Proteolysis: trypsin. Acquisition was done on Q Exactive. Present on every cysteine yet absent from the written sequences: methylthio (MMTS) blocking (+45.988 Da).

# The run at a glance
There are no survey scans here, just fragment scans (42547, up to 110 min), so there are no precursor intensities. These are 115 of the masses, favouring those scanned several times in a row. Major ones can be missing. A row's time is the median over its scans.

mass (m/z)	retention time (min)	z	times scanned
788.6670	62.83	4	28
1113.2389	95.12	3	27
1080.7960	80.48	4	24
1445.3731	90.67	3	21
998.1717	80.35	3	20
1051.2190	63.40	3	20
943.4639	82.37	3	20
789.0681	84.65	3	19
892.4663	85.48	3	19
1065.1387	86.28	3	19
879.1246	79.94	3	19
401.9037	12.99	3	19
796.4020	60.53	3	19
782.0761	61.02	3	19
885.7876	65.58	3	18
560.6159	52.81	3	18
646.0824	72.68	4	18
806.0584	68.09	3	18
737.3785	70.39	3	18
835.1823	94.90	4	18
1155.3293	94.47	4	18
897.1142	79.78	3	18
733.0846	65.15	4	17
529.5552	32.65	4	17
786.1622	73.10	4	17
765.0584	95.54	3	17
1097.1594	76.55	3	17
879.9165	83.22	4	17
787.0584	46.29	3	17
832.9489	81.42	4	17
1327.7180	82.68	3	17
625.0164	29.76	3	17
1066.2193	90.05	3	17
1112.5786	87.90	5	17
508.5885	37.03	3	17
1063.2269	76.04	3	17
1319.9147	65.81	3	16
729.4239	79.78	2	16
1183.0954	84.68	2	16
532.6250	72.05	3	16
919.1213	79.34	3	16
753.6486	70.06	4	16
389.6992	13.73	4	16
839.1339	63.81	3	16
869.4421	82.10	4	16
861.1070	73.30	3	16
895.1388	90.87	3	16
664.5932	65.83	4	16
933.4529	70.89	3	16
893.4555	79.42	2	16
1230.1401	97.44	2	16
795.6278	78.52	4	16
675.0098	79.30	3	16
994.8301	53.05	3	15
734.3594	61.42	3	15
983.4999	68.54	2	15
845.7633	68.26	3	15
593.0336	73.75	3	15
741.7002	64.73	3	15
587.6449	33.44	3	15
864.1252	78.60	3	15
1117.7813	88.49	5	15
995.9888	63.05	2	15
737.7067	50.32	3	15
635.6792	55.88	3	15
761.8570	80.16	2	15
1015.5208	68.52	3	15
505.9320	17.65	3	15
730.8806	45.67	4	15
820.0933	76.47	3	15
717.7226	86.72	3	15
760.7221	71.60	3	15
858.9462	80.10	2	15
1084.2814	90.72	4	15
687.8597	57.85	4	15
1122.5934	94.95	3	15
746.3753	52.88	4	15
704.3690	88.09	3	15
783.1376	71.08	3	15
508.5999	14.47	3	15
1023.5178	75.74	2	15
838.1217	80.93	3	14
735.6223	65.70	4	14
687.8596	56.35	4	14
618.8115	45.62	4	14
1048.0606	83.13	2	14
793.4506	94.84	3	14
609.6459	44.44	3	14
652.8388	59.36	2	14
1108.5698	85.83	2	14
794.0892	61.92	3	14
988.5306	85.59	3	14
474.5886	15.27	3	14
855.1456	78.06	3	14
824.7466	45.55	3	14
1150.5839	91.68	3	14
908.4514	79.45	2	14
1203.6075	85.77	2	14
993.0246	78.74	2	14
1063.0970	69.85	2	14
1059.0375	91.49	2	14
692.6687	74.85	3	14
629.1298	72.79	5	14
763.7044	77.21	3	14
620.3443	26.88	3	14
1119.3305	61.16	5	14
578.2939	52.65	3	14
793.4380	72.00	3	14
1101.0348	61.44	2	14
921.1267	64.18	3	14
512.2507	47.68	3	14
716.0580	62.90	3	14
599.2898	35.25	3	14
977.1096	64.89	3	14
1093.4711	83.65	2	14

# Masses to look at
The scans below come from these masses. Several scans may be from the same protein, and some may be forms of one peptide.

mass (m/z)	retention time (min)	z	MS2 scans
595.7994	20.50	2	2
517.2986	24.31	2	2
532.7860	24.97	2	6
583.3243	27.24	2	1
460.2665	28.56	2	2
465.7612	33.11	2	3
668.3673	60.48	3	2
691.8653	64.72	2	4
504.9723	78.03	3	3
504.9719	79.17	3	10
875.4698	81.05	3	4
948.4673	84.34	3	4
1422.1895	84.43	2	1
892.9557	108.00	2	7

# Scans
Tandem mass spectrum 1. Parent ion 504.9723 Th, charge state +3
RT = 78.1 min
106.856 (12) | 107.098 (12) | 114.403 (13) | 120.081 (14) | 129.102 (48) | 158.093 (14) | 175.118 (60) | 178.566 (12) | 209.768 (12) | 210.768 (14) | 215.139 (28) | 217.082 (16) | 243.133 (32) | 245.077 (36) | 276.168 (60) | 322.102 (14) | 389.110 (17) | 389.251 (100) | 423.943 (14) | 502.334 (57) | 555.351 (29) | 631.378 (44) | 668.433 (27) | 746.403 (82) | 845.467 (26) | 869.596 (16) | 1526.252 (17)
Identified fragments: y1 (175.118), y2 (276.168), y3 (389.251), y4 (502.334), y5 (631.378), y6 (746.403), y7 (845.467), b5 (555.351), b6 (668.433), y1-NH3 (158.093), internal-IT (215.139), internal-DE-CO (217.082), internal-LE (243.133), internal-DE (245.077)
Best candidate: AKLELLVDELITR (probable, 95%)

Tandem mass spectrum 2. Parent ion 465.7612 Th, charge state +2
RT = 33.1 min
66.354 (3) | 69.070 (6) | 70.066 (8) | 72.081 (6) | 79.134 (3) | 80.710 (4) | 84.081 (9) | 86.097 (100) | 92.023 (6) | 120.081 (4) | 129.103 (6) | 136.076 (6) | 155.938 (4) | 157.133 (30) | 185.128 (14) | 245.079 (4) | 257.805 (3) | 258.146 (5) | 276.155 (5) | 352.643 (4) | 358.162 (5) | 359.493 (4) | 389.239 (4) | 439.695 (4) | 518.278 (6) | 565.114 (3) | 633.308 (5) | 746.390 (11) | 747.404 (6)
Identified fragments: y2 (276.155), y3 (389.239), y4 (518.278), y5 (633.308), y6 (746.390), b2 (185.128), y1-H2O (129.103), y2-H2O (258.146), a2 (157.133), internal-IDE (358.162), imm. K-NH3 (84.081), imm. L/I (86.097)
Best candidate: IAIDELEK (confident, 99%)

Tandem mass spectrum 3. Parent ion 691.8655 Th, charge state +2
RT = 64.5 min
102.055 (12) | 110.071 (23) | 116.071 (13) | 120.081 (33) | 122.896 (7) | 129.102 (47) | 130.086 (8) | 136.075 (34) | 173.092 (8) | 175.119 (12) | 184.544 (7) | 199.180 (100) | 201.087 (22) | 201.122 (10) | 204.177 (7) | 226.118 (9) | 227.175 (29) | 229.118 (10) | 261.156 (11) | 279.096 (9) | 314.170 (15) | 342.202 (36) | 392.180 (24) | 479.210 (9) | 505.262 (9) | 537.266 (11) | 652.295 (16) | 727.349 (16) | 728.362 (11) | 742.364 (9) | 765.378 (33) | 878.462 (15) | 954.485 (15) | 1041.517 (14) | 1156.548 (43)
Identified fragments: y2 (261.156), y4 (537.266), y5 (652.295), y6 (765.378), y7 (878.462), y8 (1041.517), y9 (1156.548), b2 (227.175), b3 (342.202), b4 (505.262), y1-H2O (129.102), y1-NH3 (130.086), a2 (199.180), internal-ID-CO (201.122), internal-ID (229.118), internal-DY (279.096), internal-IDY (392.180), imm. E (102.055), imm. F (120.081), imm. Y (136.075)
Best candidate: IIDYILDEFNK (confident, 99%)

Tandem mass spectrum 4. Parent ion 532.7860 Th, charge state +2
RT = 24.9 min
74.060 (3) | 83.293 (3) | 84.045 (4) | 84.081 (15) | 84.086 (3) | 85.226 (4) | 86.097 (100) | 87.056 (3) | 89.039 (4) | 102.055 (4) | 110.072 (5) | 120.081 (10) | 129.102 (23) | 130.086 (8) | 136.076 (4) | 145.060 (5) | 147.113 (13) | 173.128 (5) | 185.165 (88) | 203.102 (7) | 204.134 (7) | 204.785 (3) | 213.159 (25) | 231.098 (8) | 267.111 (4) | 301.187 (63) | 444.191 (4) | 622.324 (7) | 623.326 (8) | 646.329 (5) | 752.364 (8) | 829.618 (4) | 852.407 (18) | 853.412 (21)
Identified fragments: y1 (147.113), y2 (204.134), y3 (301.187), y6 (622.324), y8 (852.407), b2 (213.159), y1-H2O (129.102), y1-NH3 (130.086), a2 (185.165), internal-TE-CO (203.102), internal-TE (231.098), imm. T (74.060), imm. E-H2O (84.045), imm. K-NH3 (84.081), imm. L/I (86.097), imm. E (102.055), imm. F (120.081)
Best candidate: VITESSFPGK (confident, 99%)

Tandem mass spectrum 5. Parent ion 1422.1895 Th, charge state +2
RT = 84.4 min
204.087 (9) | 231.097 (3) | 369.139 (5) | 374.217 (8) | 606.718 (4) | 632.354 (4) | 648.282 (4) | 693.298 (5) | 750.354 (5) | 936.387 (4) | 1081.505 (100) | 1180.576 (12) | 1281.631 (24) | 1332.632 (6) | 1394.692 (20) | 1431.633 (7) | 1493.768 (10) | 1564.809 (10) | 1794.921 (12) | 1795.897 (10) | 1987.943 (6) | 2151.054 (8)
Identified fragments: y3 (374.217), y6 (750.354), y9 (1081.505), y10 (1180.576), y11 (1281.631), y12 (1394.692), y13 (1493.768), y14 (1564.809), y16 (1794.921), y20 (2151.054), b6 (693.298), b9 (936.387), internal-TE (231.097)
Best candidate: TAEDYLGGEITEAVITVPAYFNDAQR (probable, 90%)

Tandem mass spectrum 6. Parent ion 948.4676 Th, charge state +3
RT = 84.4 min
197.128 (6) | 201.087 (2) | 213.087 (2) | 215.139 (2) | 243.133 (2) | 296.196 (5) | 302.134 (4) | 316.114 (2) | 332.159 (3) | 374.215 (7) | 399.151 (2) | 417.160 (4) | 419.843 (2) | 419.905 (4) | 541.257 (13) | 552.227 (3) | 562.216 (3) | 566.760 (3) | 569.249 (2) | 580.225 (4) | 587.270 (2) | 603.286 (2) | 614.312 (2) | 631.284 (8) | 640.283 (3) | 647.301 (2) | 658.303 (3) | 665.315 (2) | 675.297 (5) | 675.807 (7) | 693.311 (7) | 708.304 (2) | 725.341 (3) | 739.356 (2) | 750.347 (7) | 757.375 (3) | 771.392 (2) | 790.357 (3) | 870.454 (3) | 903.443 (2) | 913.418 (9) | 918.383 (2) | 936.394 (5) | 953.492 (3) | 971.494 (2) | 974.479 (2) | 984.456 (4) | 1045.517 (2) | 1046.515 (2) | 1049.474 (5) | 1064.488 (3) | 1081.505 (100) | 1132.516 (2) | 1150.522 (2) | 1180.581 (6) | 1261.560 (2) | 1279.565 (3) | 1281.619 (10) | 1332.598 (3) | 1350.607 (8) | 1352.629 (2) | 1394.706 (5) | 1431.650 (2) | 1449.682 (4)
The same neutral mass as scan 5, in a different charge state and at about the same time. Recurring here: scan 5's b6, b9, y3, y6, y9, y10, y11 and y12.
Identified fragments: y3 (374.215), y5 (603.286), y6 (750.347), y7 (913.418), y8 (984.456), y9 (1081.505), y9++ (541.257), y10 (1180.581), y11 (1281.619), y12 (1394.706), b3 (302.134), b4 (417.160), b5 (580.225), b6 (693.311), b9 (936.394), b10 (1049.474), b11 (1150.522), b12 (1279.565), b13 (1350.607), b14 (1449.682), y9-NH3 (1064.488), b4-H2O (399.151), b5-H2O (562.216), b6-H2O (675.297), b9-H2O (918.383), b11-H2O (1132.516), b12-H2O (1261.560), b13-H2O (1332.598), b14-H2O (1431.650), a5 (552.227), a6 (665.315), internal-VP (197.128), internal-AE (201.087), internal-IT (215.139), internal-EI (243.133), internal-AED (316.114), internal-PAY (332.159)
Best candidate: TAEDYLGGEITEAVITVPAYFNDAQR (confident, 99%)

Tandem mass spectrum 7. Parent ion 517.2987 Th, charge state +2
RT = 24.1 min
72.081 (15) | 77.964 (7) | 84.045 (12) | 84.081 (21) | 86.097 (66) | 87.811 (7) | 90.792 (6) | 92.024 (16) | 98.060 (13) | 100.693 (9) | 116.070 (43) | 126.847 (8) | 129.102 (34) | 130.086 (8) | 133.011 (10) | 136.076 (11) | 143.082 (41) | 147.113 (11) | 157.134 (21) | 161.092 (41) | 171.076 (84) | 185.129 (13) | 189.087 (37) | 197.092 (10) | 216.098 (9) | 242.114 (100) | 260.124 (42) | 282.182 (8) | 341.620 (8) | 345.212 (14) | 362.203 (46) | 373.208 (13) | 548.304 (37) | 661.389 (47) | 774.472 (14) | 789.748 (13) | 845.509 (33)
Identified fragments: y1 (147.113), y3 (362.203), y5 (548.304), y6 (661.389), y7 (774.472), y8 (845.509), b2 (189.087), b3 (260.124), b4 (373.208), y1-H2O (129.102), y1-NH3 (130.086), b2-H2O (171.076), b3-H2O (242.114), a2 (161.092), a4 (345.212), internal-AL-CO (157.134), internal-AL (185.129), internal-SQ (216.098), imm. V (72.081), imm. Q-NH3 (84.045), imm. K-NH3 (84.081), imm. L/I (86.097)
Best candidate: STALLSVSQK (confident, 99%)

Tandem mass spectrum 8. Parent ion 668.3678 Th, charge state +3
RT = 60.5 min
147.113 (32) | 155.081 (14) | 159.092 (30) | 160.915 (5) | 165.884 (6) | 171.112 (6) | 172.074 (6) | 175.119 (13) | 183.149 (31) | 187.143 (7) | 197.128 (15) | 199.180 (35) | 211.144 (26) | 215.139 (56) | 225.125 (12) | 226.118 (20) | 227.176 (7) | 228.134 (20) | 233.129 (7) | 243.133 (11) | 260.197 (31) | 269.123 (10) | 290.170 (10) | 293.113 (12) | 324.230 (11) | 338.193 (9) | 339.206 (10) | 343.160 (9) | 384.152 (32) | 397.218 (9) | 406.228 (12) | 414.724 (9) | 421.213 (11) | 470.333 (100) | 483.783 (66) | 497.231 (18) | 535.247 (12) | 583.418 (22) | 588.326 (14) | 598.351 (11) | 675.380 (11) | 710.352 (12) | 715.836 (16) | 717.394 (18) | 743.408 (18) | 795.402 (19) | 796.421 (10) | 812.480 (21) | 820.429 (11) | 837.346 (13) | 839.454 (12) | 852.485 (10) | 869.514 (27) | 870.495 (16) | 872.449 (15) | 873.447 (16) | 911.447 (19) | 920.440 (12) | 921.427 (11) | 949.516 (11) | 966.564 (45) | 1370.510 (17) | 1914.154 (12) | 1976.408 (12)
Identified fragments: y1 (147.113), y2 (260.197), y3++ (187.143), y4 (470.333), y5 (583.418), y7 (812.480), y8 (869.514), y9 (966.564), y9++ (483.783), b2 (243.133), b5 (598.351), b15++ (872.449), y8-NH3 (852.485), b2-H2O (225.125), b6-H2O (743.408), b7-NH3 (873.447), a2 (215.139), internal-PG (155.081), internal-IP-CO (183.149), internal-LL-CO (199.180), internal-IP (211.144), internal-LL (227.176), internal-LN (228.134), internal-PGN (269.123), internal-YE (293.113), internal-IPI (324.230), internal-NDI (343.160), internal-PGND (384.152), internal-PGNDI (497.231), internal-NKYE (535.247)
Best candidate: ELLNKYEFPGNDIPIIK (confident, 99%)

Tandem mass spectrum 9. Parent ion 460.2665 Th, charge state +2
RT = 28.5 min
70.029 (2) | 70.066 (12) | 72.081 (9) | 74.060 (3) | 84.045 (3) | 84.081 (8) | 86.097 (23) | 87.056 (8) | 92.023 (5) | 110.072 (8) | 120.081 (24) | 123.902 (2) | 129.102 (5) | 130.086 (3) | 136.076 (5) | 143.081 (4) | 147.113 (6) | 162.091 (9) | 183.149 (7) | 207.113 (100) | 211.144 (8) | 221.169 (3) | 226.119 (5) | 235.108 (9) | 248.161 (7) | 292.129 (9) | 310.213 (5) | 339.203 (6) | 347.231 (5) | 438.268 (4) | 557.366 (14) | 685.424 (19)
Identified fragments: y1 (147.113), y2 (248.161), y3 (347.231), y5 (557.366), y7 (685.424), b2 (235.108), b3 (292.129), y1-H2O (129.102), y1-NH3 (130.086), a2 (207.113), internal-PI-CO (183.149), internal-PI (211.144), internal-GAP (226.119), internal-PIV (310.213), internal-GAPI (339.203), imm. P (70.066), imm. V (72.081), imm. T (74.060), imm. K-NH3 (84.081), imm. L/I (86.097), imm. F (120.081)
Best candidate: SFGAPIVTK (confident, 99%)

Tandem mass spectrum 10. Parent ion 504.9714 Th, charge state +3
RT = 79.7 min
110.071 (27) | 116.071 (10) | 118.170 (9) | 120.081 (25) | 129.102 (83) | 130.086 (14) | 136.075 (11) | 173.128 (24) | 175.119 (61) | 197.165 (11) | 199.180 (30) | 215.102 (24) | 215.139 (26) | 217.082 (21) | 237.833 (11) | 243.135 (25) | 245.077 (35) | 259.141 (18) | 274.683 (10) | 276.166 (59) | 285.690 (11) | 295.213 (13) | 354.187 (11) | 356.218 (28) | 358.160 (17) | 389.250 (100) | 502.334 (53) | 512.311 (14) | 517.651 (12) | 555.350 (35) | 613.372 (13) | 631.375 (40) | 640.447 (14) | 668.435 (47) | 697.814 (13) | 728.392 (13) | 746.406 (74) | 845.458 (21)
Same precursor as scan 1, but 2 min later. Shared peaks include that scan's b5, b6, y1, y2, y3, y4, y5 and y6.
Identified fragments: y1 (175.119), y2 (276.166), y3 (389.250), y4 (502.334), y5 (631.375), y6 (746.406), b5 (555.350), b6 (668.435), y2-NH3 (259.141), y5-H2O (613.372), y6-H2O (728.392), b3-H2O (295.213), internal-VD (215.102), internal-IT (215.139), internal-DE-CO (217.082), internal-LE (243.135), internal-DE (245.077), internal-LEL (356.218), internal-DEL (358.160)
Best candidate: AKLELLVDELITR (confident, 98%)

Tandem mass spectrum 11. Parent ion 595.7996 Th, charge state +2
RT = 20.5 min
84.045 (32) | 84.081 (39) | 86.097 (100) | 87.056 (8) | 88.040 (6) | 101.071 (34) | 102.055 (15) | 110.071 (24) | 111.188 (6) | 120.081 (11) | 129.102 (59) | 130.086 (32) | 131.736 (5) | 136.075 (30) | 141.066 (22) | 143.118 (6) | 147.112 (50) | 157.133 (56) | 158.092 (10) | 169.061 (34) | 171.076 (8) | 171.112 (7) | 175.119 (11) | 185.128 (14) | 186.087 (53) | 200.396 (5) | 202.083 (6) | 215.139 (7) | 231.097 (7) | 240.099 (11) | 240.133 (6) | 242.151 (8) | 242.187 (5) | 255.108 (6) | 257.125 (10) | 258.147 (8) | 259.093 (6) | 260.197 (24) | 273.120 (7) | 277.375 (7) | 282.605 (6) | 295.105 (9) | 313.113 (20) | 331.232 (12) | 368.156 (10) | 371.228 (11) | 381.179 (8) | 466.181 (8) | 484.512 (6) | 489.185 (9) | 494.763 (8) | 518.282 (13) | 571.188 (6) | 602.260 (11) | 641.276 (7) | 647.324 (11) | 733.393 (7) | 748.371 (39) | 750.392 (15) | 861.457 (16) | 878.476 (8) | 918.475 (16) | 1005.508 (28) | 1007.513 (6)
Identified fragments: y1 (147.112), y2 (260.197), y4 (518.282), y5 (647.324), y6 (748.371), y7 (861.457), y8 (918.475), y9 (1005.508), b2 (186.087), b3 (273.120), y1-H2O (129.102), y1-NH3 (130.086), y2-H2O (242.187), y3-H2O (371.228), b2-NH3 (169.061), b3-H2O (255.108), b4-NH3 (313.113), a2 (158.092), internal-GL-CO (143.118), internal-GL (171.112), internal-NS (202.083), internal-LT (215.139), internal-TE (231.097), internal-EE (259.093), internal-TEEE (489.185), imm. E-H2O (84.045), imm. K-NH3 (84.081), imm. L/I (86.097), imm. N (87.056), imm. E (102.055)
Best candidate: ANSGLTEEEIK (confident, 99%)

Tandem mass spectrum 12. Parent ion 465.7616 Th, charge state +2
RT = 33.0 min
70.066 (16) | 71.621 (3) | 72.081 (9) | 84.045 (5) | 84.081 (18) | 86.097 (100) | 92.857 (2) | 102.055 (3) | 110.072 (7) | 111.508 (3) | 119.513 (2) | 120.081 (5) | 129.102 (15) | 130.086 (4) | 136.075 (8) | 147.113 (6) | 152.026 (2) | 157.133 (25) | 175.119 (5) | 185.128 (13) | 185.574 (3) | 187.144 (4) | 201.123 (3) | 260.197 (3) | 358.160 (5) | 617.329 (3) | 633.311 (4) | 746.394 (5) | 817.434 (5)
The same precursor as scan 2 and at about the same time. Shared peaks include that scan's b2, y5 and y6.
Identified fragments: y1 (147.113), y5 (633.311), y6 (746.394), y7 (817.434), b2 (185.128), y1-H2O (129.102), y1-NH3 (130.086), a2 (157.133), internal-IDE (358.160), imm. E-H2O (84.045), imm. K-NH3 (84.081), imm. L/I (86.097), imm. E (102.055)
Best candidate: IAIDELEK (probable, 95%)

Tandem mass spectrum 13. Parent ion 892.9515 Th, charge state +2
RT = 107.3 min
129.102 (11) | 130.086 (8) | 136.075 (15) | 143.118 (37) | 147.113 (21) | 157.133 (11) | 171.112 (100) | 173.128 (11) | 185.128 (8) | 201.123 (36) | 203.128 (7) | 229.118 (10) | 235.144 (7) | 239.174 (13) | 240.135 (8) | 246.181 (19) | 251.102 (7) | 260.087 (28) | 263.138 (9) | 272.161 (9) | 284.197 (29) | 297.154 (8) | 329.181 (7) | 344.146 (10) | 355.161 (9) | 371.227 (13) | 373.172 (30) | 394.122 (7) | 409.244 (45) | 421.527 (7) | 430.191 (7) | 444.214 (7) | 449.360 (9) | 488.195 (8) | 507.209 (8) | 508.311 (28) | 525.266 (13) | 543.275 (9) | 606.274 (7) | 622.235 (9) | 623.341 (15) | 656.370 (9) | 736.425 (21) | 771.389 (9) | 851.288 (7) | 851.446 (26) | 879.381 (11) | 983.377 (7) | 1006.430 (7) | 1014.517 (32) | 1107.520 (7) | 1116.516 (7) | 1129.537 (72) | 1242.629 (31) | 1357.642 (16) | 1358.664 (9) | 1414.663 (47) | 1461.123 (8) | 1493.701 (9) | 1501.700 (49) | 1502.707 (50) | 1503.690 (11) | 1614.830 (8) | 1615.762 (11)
Identified fragments: y1 (147.113), y13 (1414.663), y14 (1501.700), b2 (171.112), b3 (284.197), b4 (371.227), y1-H2O (129.102), y1-NH3 (130.086), a2 (143.118), imm. Y (136.075), y14 iso1 (1502.707)
Best candidate: IGLSICGEYSVLSGVNK (unlikely, 25%); none of these (likely, 75%)

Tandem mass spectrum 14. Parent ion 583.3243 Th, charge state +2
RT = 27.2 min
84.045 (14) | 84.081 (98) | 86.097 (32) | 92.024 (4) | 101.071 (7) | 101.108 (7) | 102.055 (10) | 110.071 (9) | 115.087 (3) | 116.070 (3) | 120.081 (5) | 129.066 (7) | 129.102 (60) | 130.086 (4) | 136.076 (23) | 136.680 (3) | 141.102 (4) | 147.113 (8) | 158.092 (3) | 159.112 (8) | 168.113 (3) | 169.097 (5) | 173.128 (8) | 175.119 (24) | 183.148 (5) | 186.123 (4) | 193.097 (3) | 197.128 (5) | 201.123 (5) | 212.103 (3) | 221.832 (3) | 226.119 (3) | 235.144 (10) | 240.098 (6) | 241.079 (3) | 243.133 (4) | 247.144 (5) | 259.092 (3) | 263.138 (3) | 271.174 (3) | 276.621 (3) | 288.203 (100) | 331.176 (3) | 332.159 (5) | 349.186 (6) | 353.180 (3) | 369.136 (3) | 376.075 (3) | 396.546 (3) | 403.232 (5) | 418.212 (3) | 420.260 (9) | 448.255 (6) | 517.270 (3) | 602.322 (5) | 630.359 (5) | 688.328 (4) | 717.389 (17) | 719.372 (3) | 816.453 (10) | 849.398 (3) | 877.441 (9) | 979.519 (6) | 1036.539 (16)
Identified fragments: y1 (175.119), y2 (288.203), y3 (403.232), y4 (517.270), y5 (630.359), y6 (717.389), y7 (816.453), y8 (979.519), y9 (1036.539), b2 (186.123), b3 (349.186), b4 (448.255), b8 (877.441), y1-NH3 (158.092), y2-NH3 (271.174), b2-H2O (168.113), b2-NH3 (169.097), b3-H2O (331.176), b3-NH3 (332.159), a1 (101.108), a4 (420.260), internal-SI-CO (173.128), internal-SI (201.123), internal-YV-CO (235.144), internal-YV (263.138), imm. K-NH3 (84.081), imm. L/I (86.097), imm. Y (136.076)
Best candidate: KGYVSINDIR selected as M+1 (probable, 90%)

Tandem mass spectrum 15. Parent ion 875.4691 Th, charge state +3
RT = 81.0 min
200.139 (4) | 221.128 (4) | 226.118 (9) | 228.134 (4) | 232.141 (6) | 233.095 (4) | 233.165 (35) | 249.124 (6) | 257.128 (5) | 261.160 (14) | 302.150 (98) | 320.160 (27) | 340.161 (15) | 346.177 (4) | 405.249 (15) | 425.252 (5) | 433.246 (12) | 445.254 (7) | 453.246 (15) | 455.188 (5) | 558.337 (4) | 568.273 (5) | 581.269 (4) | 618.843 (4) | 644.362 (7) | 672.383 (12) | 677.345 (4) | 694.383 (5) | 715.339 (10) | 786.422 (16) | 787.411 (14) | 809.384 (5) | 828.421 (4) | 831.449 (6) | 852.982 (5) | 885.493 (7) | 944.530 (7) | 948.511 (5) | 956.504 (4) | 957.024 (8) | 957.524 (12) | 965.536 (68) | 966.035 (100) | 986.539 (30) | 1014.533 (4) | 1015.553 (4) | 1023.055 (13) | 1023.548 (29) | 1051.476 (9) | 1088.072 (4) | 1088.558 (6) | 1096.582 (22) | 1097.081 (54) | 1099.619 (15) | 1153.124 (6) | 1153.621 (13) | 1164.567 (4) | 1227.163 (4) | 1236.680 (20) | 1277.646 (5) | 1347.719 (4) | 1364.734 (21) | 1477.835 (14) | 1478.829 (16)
Identified fragments: y2 (232.141), y4 (445.254), y5 (558.337), y6 (672.383), y7 (786.422), y8 (885.493), y9 (986.539), y10 (1099.619), y11 (1236.680), y11++ (618.843), y12 (1364.734), y13 (1477.835), y15++ (852.982), y17++ (965.536), y18++ (1023.055), y19++ (1096.582), y20++ (1153.124), b3 (320.160), b4 (433.246), y12-NH3 (1347.719), y17-NH3++ (957.024), y18-NH3++ (1014.533), y19-NH3++ (1088.072), b3-H2O (302.150), a4 (405.249), internal-NI-CO (200.139), internal-TF-CO (221.128), internal-PQ (226.118), internal-NI (228.134), internal-FI-CO (233.165), internal-TF (249.124), internal-FI (261.160), internal-PQN (340.161), internal-PQNI (453.246), internal-DPQN (455.188), y17-NH3++ iso1 (957.524), y17++ iso1 (966.035), y19++ iso1 (1097.081), y20++ iso1 (1153.621), y13 iso1 (1478.829)
Best candidate: ATFIFDPQNIIQHITVNNLNVGR (confident, 99%)

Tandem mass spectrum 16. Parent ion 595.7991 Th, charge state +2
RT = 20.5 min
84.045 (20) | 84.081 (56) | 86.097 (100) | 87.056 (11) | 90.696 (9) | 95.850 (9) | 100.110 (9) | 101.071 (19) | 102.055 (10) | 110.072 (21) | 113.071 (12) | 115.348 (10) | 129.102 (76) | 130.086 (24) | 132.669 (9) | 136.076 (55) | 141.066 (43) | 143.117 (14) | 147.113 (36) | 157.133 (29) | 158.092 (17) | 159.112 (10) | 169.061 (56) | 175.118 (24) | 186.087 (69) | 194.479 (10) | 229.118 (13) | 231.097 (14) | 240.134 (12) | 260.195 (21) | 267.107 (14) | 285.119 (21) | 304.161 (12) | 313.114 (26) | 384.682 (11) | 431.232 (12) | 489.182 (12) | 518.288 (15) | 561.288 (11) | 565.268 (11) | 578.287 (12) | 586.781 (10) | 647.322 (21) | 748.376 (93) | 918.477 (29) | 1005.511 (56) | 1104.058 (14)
Same precursor as scan 11 and at about the same time. Recurring here: that scan's b2, y1, y2, y4, y5, y6, y8 and y9.
Identified fragments: y1 (147.113), y2 (260.195), y4 (518.288), y5 (647.322), y6 (748.376), y7++ (431.232), y8 (918.477), y9 (1005.511), b2 (186.087), y1-H2O (129.102), y1-NH3 (130.086), b2-NH3 (169.061), b4-NH3 (313.114), a2 (158.092), internal-TE (231.097), internal-TEEE (489.182), imm. E-H2O (84.045), imm. K-NH3 (84.081), imm. L/I (86.097), imm. N (87.056), imm. E (102.055)
Best candidate: ANSGLTEEEIK (confident, 99%)

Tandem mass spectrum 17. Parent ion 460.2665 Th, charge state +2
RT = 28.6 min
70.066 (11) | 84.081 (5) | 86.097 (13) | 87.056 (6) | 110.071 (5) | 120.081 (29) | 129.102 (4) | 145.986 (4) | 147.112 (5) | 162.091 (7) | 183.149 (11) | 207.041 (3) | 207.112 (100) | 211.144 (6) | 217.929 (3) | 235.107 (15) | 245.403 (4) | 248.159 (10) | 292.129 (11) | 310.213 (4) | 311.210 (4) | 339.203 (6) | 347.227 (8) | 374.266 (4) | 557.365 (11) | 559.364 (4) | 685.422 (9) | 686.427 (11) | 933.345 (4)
Same precursor as scan 9 and at about the same time. Shared peaks include scan 9's b2, b3, y1, y2, y3, y5 and y7.
Identified fragments: y1 (147.112), y2 (248.159), y3 (347.227), y5 (557.365), y7 (685.422), b2 (235.107), b3 (292.129), y1-H2O (129.102), a2 (207.112), internal-PI-CO (183.149), internal-PI (211.144), internal-PIV (310.213), internal-GAPI (339.203), imm. P (70.066), imm. K-NH3 (84.081), imm. L/I (86.097), imm. F (120.081)
Best candidate: SFGAPIVTK (confident, 99%)

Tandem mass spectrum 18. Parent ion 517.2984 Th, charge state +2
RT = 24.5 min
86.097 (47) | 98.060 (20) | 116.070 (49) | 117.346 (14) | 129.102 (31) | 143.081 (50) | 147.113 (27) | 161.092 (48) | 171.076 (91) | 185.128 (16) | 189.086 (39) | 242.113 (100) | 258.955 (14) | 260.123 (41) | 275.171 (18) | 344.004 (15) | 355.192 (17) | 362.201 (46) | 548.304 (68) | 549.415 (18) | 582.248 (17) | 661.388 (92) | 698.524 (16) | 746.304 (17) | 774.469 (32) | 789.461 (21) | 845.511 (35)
Same precursor as scan 7 and at about the same time. Recurring here: that scan's b2, b3, y1, y3, y5, y6, y7 and y8.
Identified fragments: y1 (147.113), y2 (275.171), y3 (362.201), y5 (548.304), y6 (661.388), y7 (774.469), y8 (845.511), b2 (189.086), b3 (260.123), y1-H2O (129.102), b2-H2O (171.076), b3-H2O (242.113), b4-H2O (355.192), a2 (161.092), internal-AL (185.128), imm. L/I (86.097)
Best candidate: STALLSVSQK (confident, 99%)

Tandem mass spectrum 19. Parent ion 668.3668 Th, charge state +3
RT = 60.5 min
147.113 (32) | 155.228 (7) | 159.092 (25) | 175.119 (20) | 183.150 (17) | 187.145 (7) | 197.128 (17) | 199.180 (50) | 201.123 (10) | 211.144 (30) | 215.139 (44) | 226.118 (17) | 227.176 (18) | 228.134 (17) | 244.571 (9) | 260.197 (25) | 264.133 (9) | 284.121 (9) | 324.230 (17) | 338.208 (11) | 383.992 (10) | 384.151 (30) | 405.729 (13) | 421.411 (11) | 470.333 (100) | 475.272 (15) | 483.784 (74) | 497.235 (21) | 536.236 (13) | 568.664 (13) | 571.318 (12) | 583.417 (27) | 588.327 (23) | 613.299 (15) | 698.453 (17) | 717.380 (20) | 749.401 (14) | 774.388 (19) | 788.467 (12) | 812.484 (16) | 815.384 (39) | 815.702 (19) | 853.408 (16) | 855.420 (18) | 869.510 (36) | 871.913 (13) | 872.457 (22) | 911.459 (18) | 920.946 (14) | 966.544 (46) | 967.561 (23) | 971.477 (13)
The same precursor as scan 8 and at about the same time. Recurring here: that scan's y2, y3++, y4, y5, y7, y8, y9 and y9++.
Identified fragments: y1 (147.113), y2 (260.197), y3++ (187.145), y4 (470.333), y5 (583.417), y6 (698.453), y7 (812.484), y8 (869.510), y9 (966.544), y9++ (483.784), b15++ (872.457), y9-NH3++ (475.272), b3-H2O (338.208), a2 (215.139), internal-IP-CO (183.150), internal-LL-CO (199.180), internal-IP (211.144), internal-LL (227.176), internal-LN (228.134), internal-IPI (324.230), internal-PGND (384.151), internal-PGNDI (497.235)
Best candidate: ELLNKYEFPGNDIPIIK (confident, 99%)

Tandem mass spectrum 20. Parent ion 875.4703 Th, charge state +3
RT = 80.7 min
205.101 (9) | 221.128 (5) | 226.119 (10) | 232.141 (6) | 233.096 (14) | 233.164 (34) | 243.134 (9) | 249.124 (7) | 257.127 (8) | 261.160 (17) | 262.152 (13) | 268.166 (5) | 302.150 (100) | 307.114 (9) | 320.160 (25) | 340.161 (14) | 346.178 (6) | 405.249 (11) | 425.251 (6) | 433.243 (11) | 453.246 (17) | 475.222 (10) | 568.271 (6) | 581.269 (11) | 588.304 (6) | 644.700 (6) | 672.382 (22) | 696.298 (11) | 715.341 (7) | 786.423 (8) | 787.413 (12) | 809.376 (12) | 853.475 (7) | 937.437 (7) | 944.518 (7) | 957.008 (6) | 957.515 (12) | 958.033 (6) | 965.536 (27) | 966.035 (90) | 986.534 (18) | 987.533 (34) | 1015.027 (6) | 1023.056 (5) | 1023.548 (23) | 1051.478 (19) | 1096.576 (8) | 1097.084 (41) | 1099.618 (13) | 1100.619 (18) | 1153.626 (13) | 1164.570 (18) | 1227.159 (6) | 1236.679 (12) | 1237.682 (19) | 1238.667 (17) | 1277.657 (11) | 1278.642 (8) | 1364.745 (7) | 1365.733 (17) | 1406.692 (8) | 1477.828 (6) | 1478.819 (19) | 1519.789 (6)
The same precursor as scan 15 and at about the same time. The peaks in common include scan 15's y9, y10, y11, y12, y13, y17++, y18++ and y19++.
Identified fragments: y2 (232.141), y6 (672.382), y7 (786.423), y9 (986.534), y10 (1099.618), y11 (1236.679), y12 (1364.745), y13 (1477.828), y17++ (965.536), y18++ (1023.056), y19++ (1096.576), b3 (320.160), b4 (433.243), y17-NH3++ (957.008), b3-H2O (302.150), a4 (405.249), internal-PQN (340.161), internal-PQNI (453.246), y17-NH3++ iso1 (957.515)
Best candidate: ATFIFDPQNIIQHITVNNLNVGR (confident, 99%)

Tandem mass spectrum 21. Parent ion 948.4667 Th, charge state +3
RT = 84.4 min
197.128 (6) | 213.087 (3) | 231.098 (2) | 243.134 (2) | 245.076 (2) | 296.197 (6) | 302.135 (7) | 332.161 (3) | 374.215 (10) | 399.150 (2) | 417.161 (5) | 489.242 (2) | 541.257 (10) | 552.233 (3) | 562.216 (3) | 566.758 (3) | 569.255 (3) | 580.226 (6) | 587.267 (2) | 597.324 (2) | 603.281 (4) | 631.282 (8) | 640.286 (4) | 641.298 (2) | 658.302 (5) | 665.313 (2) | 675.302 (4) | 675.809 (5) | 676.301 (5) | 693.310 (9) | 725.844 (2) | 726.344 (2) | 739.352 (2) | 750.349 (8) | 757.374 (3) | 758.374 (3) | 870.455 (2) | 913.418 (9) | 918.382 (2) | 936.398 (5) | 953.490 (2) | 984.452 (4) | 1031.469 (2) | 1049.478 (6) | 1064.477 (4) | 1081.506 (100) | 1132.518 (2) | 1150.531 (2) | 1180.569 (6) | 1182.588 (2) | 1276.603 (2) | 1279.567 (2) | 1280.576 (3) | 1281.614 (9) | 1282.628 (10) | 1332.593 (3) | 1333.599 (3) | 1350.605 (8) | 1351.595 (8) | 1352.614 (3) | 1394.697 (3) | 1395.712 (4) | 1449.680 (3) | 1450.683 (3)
Same precursor as scan 6 and at about the same time. Shared peaks include that scan's y6, y7, y8, y9, y9++, y10, y11 and y12.
Identified fragments: y3 (374.215), y4 (489.242), y5 (603.281), y6 (750.349), y7 (913.418), y8 (984.452), y9 (1081.506), y9++ (541.257), y10 (1180.569), y11 (1281.614), y12 (1394.697), b3 (302.135), b4 (417.161), b5 (580.226), b6 (693.310), b9 (936.398), b10 (1049.478), b11 (1150.531), b12 (1279.567), b13 (1350.605), b14 (1449.680), y9-NH3 (1064.477), b4-H2O (399.150), b5-H2O (562.216), b6-H2O (675.302), b9-H2O (918.382), b10-H2O (1031.469), b11-H2O (1132.518), b13-H2O (1332.593), a5 (552.233), a6 (665.313), internal-VP (197.128), internal-TE-H2O (213.087), internal-TE (231.098), internal-EI (243.134), internal-ED (245.076), internal-PAY (332.161), b12 iso1 (1280.576), y11 iso1 (1282.628), b13-H2O iso1 (1333.599), y12 iso1 (1395.712), b14 iso1 (1450.683)
Best candidate: TAEDYLGGEITEAVITVPAYFNDAQR (confident, 98%)

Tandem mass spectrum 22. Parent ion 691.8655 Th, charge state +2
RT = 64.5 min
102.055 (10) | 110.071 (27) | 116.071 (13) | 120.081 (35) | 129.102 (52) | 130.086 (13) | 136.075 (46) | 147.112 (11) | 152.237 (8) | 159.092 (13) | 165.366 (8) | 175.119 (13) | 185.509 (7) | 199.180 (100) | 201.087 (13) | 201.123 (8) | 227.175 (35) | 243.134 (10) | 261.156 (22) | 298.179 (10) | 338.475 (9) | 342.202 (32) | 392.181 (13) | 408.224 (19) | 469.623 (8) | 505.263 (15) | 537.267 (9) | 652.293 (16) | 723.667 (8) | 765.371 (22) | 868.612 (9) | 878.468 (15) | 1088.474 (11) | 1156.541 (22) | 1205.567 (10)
The same precursor as scan 3 and at about the same time. The peaks in common include scan 3's b3, b4, y2, y4, y5, y6, y7 and y9.
Identified fragments: y1 (147.112), y2 (261.156), y3 (408.224), y4 (537.267), y5 (652.293), y6 (765.371), y7 (878.468), y9 (1156.541), b2 (227.175), b3 (342.202), b4 (505.263), y1-H2O (129.102), y1-NH3 (130.086), a2 (199.180), internal-IDY (392.181), imm. E (102.055), imm. F (120.081), imm. Y (136.075)
Best candidate: IIDYILDEFNK (confident, 99%)

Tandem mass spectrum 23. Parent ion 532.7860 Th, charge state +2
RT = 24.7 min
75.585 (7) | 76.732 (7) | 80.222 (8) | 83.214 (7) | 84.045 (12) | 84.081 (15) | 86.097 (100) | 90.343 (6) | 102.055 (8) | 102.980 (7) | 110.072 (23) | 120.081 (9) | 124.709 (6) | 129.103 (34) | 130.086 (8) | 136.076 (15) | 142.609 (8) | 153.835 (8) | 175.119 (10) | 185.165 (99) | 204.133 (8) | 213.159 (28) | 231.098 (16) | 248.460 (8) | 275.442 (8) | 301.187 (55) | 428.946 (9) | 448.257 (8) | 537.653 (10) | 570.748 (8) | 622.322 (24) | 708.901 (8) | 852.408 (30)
Same precursor as scan 4 and at about the same time. The peaks in common include that scan's b2, y2, y3, y6 and y8.
Identified fragments: y2 (204.133), y3 (301.187), y4 (448.257), y6 (622.322), y8 (852.408), b2 (213.159), y1-H2O (129.103), y1-NH3 (130.086), a2 (185.165), internal-TE (231.098), imm. E-H2O (84.045), imm. K-NH3 (84.081), imm. L/I (86.097), imm. E (102.055), imm. F (120.081)
Best candidate: VITESSFPGK (confident, 99%)

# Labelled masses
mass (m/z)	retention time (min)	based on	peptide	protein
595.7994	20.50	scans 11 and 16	ANSGLTEEEIK	-
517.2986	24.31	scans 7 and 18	STALLSVSQK	-
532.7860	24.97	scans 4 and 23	VITESSFPGK	-
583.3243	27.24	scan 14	KGYVSINDIR selected as M+1	Glycerol-3-phosphate dehydrogenase (A0A3Q0IP96)
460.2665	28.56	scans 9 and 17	SFGAPIVTK	-
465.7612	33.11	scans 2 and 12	IAIDELEK	-
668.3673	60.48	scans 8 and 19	ELLNKYEFPGNDIPIIK	-
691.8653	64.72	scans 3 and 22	IIDYILDEFNK	-
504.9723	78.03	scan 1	AKLELLVDELITR	-
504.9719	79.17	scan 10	AKLELLVDELITR	-
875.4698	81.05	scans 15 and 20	ATFIFDPQNIIQHITVNNLNVGR	-
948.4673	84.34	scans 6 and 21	TAEDYLGGEITEAVITVPAYFNDAQR	-
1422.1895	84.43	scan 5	TAEDYLGGEITEAVITVPAYFNDAQR	-
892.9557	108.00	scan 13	IGLSICGEYSVLSGVNK (only a guess)	-